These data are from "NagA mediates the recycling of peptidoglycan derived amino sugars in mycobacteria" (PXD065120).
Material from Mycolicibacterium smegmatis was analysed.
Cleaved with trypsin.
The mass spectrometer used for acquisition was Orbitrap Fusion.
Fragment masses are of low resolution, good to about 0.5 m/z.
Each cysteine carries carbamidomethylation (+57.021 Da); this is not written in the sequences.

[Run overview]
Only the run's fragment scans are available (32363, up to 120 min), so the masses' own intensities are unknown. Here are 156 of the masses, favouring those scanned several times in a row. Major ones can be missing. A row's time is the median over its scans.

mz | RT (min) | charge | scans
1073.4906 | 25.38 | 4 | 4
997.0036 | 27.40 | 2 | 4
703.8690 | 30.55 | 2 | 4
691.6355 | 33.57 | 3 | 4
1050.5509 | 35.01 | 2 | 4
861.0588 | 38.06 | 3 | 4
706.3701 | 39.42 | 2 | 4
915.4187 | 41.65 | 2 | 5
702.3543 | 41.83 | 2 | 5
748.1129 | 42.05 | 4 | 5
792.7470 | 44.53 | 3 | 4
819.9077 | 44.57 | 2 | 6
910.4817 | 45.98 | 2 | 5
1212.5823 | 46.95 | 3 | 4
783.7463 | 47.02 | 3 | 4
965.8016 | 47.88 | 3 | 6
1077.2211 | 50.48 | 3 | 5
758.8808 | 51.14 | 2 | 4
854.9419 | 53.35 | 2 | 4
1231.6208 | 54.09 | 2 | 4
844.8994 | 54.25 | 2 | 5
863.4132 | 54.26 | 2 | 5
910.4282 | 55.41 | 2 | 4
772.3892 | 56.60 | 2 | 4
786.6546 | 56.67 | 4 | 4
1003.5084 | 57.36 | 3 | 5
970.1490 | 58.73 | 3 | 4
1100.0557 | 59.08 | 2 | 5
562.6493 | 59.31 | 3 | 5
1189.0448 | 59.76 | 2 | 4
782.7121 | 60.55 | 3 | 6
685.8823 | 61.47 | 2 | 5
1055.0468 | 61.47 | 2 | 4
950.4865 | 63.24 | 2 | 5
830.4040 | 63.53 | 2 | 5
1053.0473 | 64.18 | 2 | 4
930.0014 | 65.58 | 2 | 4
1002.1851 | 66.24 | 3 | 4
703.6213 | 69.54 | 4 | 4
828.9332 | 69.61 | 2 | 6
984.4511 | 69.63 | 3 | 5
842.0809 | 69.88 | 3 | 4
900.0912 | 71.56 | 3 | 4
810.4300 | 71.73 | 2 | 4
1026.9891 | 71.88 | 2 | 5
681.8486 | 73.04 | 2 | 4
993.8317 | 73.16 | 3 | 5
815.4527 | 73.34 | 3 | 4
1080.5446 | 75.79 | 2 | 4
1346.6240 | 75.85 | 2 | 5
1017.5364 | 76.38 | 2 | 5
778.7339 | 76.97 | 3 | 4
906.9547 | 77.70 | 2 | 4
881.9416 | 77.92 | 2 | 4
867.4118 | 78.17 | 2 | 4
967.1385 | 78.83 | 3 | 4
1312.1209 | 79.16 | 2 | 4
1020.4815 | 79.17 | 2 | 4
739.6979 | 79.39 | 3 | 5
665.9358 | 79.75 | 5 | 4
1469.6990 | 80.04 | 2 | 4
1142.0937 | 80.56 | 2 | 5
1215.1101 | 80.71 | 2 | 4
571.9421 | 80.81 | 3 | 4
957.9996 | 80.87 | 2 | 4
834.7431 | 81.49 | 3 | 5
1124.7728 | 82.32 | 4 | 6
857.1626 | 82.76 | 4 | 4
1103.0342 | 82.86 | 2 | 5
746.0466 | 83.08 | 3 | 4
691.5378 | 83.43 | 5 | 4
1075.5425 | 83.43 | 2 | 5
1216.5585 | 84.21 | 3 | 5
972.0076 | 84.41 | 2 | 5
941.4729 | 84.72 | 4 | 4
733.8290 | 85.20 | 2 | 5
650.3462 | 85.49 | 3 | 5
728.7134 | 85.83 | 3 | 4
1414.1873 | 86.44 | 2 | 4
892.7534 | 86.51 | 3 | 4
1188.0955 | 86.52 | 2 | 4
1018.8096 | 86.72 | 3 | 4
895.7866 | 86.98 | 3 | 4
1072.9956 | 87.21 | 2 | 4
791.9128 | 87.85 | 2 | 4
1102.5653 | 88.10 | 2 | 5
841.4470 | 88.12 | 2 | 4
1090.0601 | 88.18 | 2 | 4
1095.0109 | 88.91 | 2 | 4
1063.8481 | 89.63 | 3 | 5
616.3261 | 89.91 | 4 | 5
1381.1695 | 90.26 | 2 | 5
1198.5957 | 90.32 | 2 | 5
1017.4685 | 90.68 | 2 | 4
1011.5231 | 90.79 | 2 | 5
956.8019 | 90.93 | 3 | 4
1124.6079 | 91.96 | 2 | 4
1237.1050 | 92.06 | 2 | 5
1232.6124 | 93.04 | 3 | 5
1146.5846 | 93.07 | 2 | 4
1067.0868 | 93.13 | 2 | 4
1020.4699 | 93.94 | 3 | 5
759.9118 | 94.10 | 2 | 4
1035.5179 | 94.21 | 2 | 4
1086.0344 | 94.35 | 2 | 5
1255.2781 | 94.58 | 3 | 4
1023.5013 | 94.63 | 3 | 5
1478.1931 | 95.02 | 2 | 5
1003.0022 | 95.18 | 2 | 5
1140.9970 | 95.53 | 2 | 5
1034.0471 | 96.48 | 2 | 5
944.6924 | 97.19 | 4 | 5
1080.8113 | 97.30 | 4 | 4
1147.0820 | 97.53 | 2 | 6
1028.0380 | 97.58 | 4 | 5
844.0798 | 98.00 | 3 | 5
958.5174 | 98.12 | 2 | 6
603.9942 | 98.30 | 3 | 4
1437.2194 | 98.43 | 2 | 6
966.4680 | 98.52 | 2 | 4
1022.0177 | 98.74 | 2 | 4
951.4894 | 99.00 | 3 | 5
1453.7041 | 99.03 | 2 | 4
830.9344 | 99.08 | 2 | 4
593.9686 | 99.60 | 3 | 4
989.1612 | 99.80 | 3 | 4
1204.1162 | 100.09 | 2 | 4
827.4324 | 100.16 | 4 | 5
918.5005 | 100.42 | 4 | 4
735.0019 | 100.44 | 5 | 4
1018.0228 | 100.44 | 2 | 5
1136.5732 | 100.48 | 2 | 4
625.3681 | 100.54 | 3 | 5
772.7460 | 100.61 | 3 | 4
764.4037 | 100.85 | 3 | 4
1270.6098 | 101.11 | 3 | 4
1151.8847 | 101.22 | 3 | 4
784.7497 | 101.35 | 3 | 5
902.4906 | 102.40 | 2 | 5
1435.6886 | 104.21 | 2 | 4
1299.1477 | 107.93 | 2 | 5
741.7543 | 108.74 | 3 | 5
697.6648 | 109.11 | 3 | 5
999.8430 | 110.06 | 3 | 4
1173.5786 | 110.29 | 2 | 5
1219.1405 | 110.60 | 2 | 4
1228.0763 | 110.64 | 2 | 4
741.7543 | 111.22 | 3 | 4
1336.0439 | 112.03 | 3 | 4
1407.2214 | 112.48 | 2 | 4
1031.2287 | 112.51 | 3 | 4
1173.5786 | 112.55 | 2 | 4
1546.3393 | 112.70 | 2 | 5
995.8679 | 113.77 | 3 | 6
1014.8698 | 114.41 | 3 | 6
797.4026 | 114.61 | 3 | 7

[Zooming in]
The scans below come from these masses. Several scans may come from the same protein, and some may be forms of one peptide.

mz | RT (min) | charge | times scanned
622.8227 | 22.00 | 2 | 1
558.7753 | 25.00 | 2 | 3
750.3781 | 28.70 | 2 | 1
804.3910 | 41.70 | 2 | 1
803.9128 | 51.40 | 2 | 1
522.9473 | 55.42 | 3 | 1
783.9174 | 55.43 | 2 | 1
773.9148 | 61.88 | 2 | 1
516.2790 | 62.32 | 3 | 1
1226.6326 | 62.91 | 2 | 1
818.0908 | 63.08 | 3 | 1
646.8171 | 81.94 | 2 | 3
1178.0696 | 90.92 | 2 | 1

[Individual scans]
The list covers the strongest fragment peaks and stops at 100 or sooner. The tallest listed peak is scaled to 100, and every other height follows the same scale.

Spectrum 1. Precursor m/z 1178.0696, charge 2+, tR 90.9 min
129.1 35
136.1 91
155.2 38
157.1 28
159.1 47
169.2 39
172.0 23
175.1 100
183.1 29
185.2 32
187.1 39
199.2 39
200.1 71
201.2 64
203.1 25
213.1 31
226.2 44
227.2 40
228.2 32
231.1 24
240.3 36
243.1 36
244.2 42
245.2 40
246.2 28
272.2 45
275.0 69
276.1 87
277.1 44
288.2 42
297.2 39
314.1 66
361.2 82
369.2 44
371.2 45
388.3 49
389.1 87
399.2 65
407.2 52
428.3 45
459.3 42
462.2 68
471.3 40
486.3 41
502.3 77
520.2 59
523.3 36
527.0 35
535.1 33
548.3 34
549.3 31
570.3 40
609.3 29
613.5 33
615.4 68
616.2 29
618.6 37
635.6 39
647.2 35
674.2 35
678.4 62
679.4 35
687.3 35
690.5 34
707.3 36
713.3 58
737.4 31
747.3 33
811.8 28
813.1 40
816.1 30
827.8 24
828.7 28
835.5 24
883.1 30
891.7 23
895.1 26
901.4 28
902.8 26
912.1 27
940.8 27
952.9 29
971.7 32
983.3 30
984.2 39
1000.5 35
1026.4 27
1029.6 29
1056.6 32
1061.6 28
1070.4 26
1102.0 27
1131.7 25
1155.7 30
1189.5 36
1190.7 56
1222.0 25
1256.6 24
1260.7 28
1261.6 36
Rank 1: SGMIMVDPTYAGQLNVTDTVSR
Match confidence: 99%
Explained peaks:
175.1  y1
361.2  y3
462.2  y4
678.4  y6
1189.5  y11
1260.7  y12
984.2  y18^2
276.1  b3
389.1  b4
520.2  b5
157.1  y1-18
371.2  b4-18
136.1  imm. Y
679.4  y6 13C

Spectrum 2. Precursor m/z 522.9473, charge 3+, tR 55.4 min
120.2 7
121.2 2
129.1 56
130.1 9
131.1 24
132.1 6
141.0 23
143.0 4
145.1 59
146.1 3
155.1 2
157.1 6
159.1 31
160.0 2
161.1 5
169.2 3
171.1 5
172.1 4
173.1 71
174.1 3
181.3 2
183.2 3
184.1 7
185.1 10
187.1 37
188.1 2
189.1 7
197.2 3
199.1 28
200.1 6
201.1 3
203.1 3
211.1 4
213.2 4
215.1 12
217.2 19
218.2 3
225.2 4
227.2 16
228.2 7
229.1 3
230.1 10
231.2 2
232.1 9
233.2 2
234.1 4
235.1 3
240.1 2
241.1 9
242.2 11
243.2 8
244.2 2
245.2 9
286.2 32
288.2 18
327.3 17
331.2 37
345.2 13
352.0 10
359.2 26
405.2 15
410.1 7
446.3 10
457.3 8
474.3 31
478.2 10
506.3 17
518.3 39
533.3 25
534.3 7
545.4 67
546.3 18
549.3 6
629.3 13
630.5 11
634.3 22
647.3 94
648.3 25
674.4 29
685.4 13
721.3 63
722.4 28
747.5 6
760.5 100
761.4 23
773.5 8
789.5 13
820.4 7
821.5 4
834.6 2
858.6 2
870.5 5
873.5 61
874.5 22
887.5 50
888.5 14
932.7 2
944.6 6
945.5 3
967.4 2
Rank 1: LKPFNFVSTSDVGR
Match confidence: 90%
Explained peaks:
232.1  y2
331.2  y3
446.3  y4
533.3  y5
634.3  y6
721.3  y7
820.4  y8
967.4  y9
242.2  b2
747.5  b6
215.1  y2-17
225.2  b2-17
120.2  imm. F
534.3  y5 13C
722.4  y7 13C
821.5  y8 13C

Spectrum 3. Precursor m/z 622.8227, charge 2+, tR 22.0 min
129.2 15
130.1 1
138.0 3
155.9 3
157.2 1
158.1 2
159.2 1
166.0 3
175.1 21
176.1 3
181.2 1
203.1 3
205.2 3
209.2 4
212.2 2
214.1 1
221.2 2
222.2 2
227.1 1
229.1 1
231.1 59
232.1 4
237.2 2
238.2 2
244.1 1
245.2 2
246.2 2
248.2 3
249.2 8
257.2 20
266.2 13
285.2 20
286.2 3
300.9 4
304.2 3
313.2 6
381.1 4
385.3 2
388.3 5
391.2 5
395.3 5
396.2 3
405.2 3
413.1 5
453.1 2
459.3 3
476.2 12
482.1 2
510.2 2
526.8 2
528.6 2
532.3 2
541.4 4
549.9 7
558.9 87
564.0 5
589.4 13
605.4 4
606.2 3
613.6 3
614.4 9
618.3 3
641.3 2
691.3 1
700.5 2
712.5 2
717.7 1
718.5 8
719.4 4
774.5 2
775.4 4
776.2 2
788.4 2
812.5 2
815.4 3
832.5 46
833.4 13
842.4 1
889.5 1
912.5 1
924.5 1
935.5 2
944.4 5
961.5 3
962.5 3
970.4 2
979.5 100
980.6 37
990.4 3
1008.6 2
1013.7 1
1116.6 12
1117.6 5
Rank 1: KHFNELATER
Match confidence: 99%
Explained peaks:
175.1  y1
304.2  y2
405.2  y3
476.2  y4
589.4  y5
718.5  y6
832.5  y7
979.5  y8
1116.6  y9
558.9  y9^2
266.2  b2
158.1  y1-17
388.3  y3-17
459.3  y4-17
700.5  y6-18
815.4  y7-17
961.5  y8-18
248.2  b2-18
249.2  b2-17
395.3  b3-18
510.2  b4-17
812.5  a7
719.4  y6 13C
833.4  y7 13C
980.6  y8 13C
1117.6  y9 13C

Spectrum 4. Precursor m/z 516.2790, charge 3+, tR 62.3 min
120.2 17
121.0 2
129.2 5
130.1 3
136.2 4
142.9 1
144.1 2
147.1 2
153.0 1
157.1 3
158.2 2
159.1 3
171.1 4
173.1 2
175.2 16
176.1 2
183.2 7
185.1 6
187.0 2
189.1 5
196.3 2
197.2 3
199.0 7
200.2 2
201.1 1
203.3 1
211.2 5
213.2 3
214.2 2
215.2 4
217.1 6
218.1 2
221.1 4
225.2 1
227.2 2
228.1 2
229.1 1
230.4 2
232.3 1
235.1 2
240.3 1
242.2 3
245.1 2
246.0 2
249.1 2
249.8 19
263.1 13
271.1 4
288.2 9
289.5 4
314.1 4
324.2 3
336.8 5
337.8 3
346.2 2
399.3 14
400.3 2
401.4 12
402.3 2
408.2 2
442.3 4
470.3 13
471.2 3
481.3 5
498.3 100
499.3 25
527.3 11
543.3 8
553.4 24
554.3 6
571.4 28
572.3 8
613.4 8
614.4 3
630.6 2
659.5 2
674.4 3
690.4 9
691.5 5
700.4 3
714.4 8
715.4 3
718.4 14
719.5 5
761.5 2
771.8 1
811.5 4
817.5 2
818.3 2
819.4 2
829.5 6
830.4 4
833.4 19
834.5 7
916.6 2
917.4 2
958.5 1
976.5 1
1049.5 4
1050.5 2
Rank 1: RLEATFDTDPLLR
Match confidence: 99%
Explained peaks:
175.2  y1
288.2  y2
401.4  y3
498.3  y4
249.8  y4^2
613.4  y5
714.4  y6
829.5  y7
399.3  b3
470.3  b4
571.4  b5
718.4  b6
833.4  b7
1049.5  b9
157.1  y1-18
481.3  y4-17
811.5  y7-18
553.4  b5-18
700.4  b6-18
129.2  a1
242.2  a2
543.3  a5
690.4  a6
120.2  imm. F
400.3  b3 13C
402.3  y3 13C
471.2  b4 13C
499.3  y4 13C
572.3  b5 13C
614.4  y5 13C
715.4  y6 13C
719.5  b6 13C
830.4  y7 13C
834.5  b7 13C
1050.5  b9 13C

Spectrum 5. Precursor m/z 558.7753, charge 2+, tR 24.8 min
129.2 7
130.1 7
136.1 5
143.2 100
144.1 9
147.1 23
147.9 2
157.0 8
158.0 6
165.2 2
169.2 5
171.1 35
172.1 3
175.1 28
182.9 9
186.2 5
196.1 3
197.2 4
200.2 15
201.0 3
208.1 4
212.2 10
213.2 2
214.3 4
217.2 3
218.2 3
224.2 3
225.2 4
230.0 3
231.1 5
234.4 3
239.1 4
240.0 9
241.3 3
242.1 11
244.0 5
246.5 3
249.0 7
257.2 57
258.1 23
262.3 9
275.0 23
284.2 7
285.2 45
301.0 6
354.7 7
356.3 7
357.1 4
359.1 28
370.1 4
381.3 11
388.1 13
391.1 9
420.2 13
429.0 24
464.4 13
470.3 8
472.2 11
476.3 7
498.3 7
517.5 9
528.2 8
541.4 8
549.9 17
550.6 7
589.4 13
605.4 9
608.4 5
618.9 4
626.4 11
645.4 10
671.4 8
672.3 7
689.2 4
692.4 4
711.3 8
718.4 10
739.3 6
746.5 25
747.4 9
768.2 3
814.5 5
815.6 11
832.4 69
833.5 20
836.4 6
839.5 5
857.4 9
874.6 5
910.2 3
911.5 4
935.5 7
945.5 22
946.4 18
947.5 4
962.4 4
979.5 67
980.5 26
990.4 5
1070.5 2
Relative to scan 3, the neutral mass is about 128.09 Da lighter. The peaks in common include that scan's y1, y4, y5, y6, y7 and y8.
Rank 1: HFNELATER
Match confidence: 99%
Explained peaks:
175.1  y1
476.3  y4
589.4  y5
718.4  y6
832.4  y7
979.5  y8
285.2  b2
528.2  b4
388.1  y3-17
814.5  y7-18
962.4  y8-17
381.3  b3-18
257.2  a2
549.9  precursor-18^2
833.5  y7 13C
980.5  y8 13C

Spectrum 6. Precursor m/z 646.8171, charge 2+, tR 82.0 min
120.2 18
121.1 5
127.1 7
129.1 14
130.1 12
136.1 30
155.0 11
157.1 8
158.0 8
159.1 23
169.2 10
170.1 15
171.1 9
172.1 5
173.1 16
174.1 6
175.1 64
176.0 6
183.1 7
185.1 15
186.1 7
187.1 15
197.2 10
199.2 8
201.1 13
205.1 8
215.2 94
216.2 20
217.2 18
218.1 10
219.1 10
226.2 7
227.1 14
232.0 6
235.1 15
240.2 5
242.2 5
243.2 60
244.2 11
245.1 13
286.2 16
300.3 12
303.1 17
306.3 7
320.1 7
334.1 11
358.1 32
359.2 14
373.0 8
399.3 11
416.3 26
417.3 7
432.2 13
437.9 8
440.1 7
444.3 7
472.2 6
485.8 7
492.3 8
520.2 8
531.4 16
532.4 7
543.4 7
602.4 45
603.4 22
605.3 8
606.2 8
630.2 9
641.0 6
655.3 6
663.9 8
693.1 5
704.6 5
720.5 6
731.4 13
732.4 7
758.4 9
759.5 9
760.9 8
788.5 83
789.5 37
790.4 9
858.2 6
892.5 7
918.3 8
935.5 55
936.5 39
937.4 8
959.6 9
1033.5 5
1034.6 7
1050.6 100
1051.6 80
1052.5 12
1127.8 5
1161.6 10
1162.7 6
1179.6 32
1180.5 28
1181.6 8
Rank 1: IEDFGEWLQR
Match confidence: 99%
Explained peaks:
175.1  y1
303.1  y2
416.3  y3
602.4  y4
731.4  y5
788.5  y6
935.5  y7
1050.6  y8
1179.6  y9
243.2  b2
358.1  b3
157.1  y1-18
286.2  y2-17
399.3  y3-17
1033.5  y8-17
1161.6  y9-18
215.2  a2
120.2  imm. F
159.1  imm. W
417.3  y3 13C
603.4  y4 13C
732.4  y5 13C
789.5  y6 13C
936.5  y7 13C
1051.6  y8 13C
1162.7  y9-18 13C
1180.5  y9 13C

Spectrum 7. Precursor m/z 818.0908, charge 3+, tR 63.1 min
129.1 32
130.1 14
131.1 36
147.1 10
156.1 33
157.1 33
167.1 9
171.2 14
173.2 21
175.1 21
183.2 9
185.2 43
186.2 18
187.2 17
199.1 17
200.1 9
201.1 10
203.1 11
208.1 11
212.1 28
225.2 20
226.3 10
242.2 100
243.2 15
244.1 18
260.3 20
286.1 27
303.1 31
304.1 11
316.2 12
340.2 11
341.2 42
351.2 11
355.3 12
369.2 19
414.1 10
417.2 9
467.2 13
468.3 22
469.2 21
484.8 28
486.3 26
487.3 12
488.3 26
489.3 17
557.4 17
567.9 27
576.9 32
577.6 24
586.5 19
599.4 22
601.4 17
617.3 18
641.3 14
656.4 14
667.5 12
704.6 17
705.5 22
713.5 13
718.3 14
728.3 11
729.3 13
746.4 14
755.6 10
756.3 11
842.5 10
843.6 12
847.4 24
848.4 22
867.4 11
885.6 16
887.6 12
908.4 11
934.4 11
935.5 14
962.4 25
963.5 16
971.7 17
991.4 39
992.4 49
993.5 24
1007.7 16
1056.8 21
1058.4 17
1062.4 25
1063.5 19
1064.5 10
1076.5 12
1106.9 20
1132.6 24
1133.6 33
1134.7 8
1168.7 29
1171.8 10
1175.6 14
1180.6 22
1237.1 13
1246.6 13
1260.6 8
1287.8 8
Rank 1: LQVVAGDKGQPNLGLDEQTWQR
Match confidence: 98%
Explained peaks:
175.1  y1
303.1  y2
489.3  y3
718.3  y5
847.4  y6
962.4  y7
1132.6  y9
885.6  y15^2
971.7  y17^2
1056.8  y19^2
242.2  b2
341.2  b3
746.4  b15^2
157.1  y1-18
286.1  y2-17
963.5  y7 13C

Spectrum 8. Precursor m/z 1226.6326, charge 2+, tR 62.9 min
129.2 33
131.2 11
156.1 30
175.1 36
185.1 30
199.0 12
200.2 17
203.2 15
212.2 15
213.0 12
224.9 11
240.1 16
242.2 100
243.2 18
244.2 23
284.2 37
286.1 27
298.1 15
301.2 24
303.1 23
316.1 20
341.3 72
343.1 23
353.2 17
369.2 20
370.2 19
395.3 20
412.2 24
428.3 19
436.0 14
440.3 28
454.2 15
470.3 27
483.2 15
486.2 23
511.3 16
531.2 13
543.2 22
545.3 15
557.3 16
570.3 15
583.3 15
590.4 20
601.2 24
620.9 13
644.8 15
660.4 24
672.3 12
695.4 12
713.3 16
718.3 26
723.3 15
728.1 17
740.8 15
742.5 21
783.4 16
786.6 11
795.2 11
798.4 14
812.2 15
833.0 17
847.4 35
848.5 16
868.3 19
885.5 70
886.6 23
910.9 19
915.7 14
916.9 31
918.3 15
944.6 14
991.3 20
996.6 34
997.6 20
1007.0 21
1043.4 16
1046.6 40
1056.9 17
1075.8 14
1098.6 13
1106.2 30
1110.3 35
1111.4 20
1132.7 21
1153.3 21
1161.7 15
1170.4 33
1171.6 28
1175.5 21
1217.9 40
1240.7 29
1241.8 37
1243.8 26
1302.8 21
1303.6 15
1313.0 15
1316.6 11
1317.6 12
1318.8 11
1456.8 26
Same neutral mass as scan 7, in a different charge state and at about the same time. Recurring here: scan 7's b2, b3, y1, y2, y5, y6, y9 and y15^2.
Rank 1: LQVVAGDKGQPNLGLDEQTWQR
Match confidence: 99%
Explained peaks:
175.1  y1
303.1  y2
590.4  y4
718.3  y5
847.4  y6
1132.7  y9
1456.8  y12
885.5  y15^2
1007.0  y18^2
1106.2  y20^2
1170.4  y21^2
242.2  b2
341.3  b3
440.3  b4
511.3  b5
996.6  b10
286.1  y2-17
1302.8  b13-18
412.2  a4
783.4  a8
1217.9  precursor-18^2
848.5  y6 13C
997.6  b10 13C
1303.6  b13-18 13C

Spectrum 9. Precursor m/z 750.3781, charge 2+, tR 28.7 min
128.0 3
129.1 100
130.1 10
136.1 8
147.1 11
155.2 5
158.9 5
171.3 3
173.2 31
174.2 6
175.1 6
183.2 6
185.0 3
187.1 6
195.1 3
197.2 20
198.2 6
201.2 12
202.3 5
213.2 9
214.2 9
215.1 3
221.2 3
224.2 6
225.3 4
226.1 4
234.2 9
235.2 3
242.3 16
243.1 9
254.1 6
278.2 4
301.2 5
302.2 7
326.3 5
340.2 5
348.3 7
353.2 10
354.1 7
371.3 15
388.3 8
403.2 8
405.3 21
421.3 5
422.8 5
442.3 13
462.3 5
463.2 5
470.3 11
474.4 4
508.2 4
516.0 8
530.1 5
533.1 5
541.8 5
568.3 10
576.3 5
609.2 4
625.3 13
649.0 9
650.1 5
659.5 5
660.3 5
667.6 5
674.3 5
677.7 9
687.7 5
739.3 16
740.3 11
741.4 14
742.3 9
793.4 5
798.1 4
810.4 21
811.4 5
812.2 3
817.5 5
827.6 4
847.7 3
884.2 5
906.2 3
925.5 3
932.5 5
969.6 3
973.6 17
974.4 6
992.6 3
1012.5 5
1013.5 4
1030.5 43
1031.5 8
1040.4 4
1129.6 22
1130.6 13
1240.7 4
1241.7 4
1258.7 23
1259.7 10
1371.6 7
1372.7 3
Rank 1: KIEVGYANGYGNSK
Match confidence: 99%
Explained peaks:
147.1  y1
234.2  y2
348.3  y3
405.3  y4
568.3  y5
625.3  y6
739.3  y7
810.4  y8
973.6  y9
1030.5  y10
516.0  y10^2
1129.6  y11
1258.7  y12
1371.6  y13
242.3  b2
371.3  b3
470.3  b4
932.5  b9
129.1  y1-18
388.3  y4-17
793.4  y8-17
1012.5  y10-18
1240.7  y12-18
224.2  b2-18
353.2  b3-18
442.3  a4
741.4  precursor-18^2
136.1  imm. Y
811.4  y8 13C
1031.5  y10 13C
1130.6  y11 13C
1241.7  y12-18 13C
1259.7  y12 13C
1372.7  y13 13C

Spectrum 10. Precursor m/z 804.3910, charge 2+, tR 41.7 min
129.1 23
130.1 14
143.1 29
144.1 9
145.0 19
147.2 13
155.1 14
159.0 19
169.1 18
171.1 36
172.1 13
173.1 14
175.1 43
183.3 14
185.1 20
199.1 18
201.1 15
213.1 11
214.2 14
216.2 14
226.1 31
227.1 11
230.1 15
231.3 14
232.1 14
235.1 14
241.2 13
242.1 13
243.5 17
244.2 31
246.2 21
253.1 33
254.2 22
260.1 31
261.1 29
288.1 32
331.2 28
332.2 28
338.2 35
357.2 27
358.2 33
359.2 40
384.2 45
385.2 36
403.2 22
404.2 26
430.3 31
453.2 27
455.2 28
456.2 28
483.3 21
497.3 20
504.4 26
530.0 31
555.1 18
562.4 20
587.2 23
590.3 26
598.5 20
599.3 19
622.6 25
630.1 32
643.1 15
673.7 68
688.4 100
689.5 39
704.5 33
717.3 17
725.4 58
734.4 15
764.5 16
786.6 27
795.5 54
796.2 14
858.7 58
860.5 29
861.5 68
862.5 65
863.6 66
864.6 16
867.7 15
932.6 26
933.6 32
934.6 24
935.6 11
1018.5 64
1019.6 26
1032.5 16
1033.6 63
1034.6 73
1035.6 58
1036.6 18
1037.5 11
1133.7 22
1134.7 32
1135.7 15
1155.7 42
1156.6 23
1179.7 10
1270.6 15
Rank 1: EAHDHCGLPVAVFR
Match confidence: 99%
Explained peaks:
175.1  y1
688.4  y6
858.7  y8
1018.5  y9
1155.7  y10
1270.6  y11
704.5  y12^2
201.1  b2
338.2  b3
453.2  b4
590.3  b5
173.1  a2
404.2  b7^2 or y3-17
795.5  precursor-18^2
689.5  y6 13C
1019.6  y9 13C
1156.6  y10 13C

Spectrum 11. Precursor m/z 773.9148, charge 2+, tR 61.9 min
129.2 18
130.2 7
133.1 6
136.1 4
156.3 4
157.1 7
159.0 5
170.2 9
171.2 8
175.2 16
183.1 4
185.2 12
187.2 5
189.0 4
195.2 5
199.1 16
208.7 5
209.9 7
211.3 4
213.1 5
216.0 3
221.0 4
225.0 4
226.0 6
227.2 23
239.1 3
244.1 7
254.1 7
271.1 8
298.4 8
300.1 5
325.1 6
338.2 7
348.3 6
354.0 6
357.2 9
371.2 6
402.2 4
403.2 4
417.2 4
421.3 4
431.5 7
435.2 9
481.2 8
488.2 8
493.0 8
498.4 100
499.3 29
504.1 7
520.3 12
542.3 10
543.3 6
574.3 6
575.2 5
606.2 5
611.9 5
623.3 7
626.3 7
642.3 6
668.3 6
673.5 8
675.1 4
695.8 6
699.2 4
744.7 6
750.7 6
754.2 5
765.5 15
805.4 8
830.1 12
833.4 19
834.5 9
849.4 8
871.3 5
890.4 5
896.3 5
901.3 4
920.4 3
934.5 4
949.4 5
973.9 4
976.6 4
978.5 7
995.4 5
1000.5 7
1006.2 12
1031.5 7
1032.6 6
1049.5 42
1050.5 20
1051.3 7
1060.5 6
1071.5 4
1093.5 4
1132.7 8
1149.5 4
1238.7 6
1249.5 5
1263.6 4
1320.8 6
The same neutral mass as scan 4, in a different charge state and at about the same time. The peaks in common include that scan's b7, b9, y1 and y4.
Rank 1: RLEATFDTDPLLR
Match confidence: 99%
Explained peaks:
175.2  y1
498.4  y4
976.6  y8
833.4  b7
934.5  b8
1049.5  b9
157.1  y1-18
481.2  y4-17
1031.5  b9-18
129.2  a1
371.2  a3
499.3  y4 13C
834.5  b7 13C
1050.5  b9 13C

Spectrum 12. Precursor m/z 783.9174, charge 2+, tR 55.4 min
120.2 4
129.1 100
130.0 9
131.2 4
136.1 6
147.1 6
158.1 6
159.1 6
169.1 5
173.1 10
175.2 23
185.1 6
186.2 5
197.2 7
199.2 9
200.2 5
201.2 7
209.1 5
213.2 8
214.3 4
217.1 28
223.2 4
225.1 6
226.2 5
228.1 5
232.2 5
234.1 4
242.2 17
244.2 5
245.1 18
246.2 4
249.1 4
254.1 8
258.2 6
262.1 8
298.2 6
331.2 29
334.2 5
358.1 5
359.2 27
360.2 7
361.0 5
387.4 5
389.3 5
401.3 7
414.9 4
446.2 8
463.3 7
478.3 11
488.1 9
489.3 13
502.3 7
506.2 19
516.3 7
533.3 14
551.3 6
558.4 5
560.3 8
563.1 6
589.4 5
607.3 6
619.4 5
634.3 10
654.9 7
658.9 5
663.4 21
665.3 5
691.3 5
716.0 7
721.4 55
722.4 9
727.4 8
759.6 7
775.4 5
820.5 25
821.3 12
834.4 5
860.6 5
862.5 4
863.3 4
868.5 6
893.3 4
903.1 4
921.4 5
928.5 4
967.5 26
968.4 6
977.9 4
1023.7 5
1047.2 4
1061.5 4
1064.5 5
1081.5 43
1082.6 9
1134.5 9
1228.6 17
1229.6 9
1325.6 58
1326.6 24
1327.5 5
Same neutral mass as scan 2, in a different charge state and at about the same time. Recurring here: that scan's y2, y3, y4, y5, y6, y7, y8 and y9.
Rank 1: LKPFNFVSTSDVGR
Match confidence: 99%
Explained peaks:
175.2  y1
232.2  y2
331.2  y3
446.2  y4
533.3  y5
634.3  y6
721.4  y7
820.5  y8
967.5  y9
1081.5  y10
1228.6  y11
1325.6  y12
663.4  y12^2
727.4  y13^2
242.2  b2
158.1  y1-17
516.3  y5-17
1064.5  y10-17
225.1  b2-17
120.2  imm. F
722.4  y7 13C
821.3  y8 13C
968.4  y9 13C
1082.6  y10 13C
1229.6  y11 13C
1326.6  y12 13C

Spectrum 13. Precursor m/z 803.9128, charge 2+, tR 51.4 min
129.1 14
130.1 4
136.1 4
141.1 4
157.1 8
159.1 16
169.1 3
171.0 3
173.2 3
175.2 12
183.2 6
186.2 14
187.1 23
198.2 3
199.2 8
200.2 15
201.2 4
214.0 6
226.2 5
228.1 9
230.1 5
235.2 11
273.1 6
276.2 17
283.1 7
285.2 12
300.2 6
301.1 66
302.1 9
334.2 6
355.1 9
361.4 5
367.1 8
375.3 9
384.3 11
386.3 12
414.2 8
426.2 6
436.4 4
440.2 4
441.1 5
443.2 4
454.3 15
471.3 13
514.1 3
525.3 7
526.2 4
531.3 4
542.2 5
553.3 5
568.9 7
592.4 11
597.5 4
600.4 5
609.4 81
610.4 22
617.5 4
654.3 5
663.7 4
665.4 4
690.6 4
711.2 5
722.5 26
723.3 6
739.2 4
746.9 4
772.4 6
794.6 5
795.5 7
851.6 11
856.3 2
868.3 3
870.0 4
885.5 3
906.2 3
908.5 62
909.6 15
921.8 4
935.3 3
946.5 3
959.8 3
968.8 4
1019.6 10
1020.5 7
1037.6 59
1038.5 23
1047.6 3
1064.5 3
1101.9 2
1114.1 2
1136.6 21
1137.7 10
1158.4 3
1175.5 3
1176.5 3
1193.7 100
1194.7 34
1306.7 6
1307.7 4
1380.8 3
Rank 1: DANIGVEGEIPHVTR
Match confidence: 99%
Explained peaks:
175.2  y1
276.2  y2
375.3  y3
609.4  y5
722.5  y6
851.6  y7
426.2  y7^2
908.5  y8
1037.6  y9
1136.6  y10
568.9  y10^2
1193.7  y11
1306.7  y12
187.1  b2
301.1  b3
414.2  b4
471.3  b5
885.5  b9
592.4  y5-17
1019.6  y9-18
169.1  b2-18
283.1  b3-18
454.3  b5-17
553.3  b6-17
159.1  a2
273.1  a3
386.3  a4
443.2  a5
610.4  y5 13C
723.3  y6 13C
909.6  y8 13C
1038.5  y9 13C
1137.7  y10 13C
1194.7  y11 13C
1307.7  y12 13C

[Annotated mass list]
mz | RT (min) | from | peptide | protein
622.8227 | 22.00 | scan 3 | KHFNELATER | mps2
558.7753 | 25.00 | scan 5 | HFNELATER | mps2
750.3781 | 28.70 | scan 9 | KIEVGYANGYGNSK | mps2
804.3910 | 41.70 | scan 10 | EAHDHCGLPVAVFR | mps2
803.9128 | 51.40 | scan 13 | DANIGVEGEIPHVTR | mps2
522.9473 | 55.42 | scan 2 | LKPFNFVSTSDVGR | mps2
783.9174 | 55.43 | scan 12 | LKPFNFVSTSDVGR | mps2
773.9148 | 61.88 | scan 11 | RLEATFDTDPLLR | mps2
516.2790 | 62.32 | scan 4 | RLEATFDTDPLLR | mps2
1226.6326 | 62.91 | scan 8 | LQVVAGDKGQPNLGLDEQTWQR | mps2
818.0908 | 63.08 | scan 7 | LQVVAGDKGQPNLGLDEQTWQR | mps2
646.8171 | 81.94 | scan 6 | IEDFGEWLQR | mps2
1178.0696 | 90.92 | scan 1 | SGMIMVDPTYAGQLNVTDTVSR | mps2

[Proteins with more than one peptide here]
- Scans 1, 2, 3, 4, 5, 6, 7, 8, 9, 10, 11, 12 and 13: 10 peptides of Linear gramicidin synthetase subunit D (mps2, Q3L891). These scans cover residues 2196-2240, 2284-2297, 2318-2331, 2340-2375, 2467-2476 and 2529-2543 of its 2559 residues.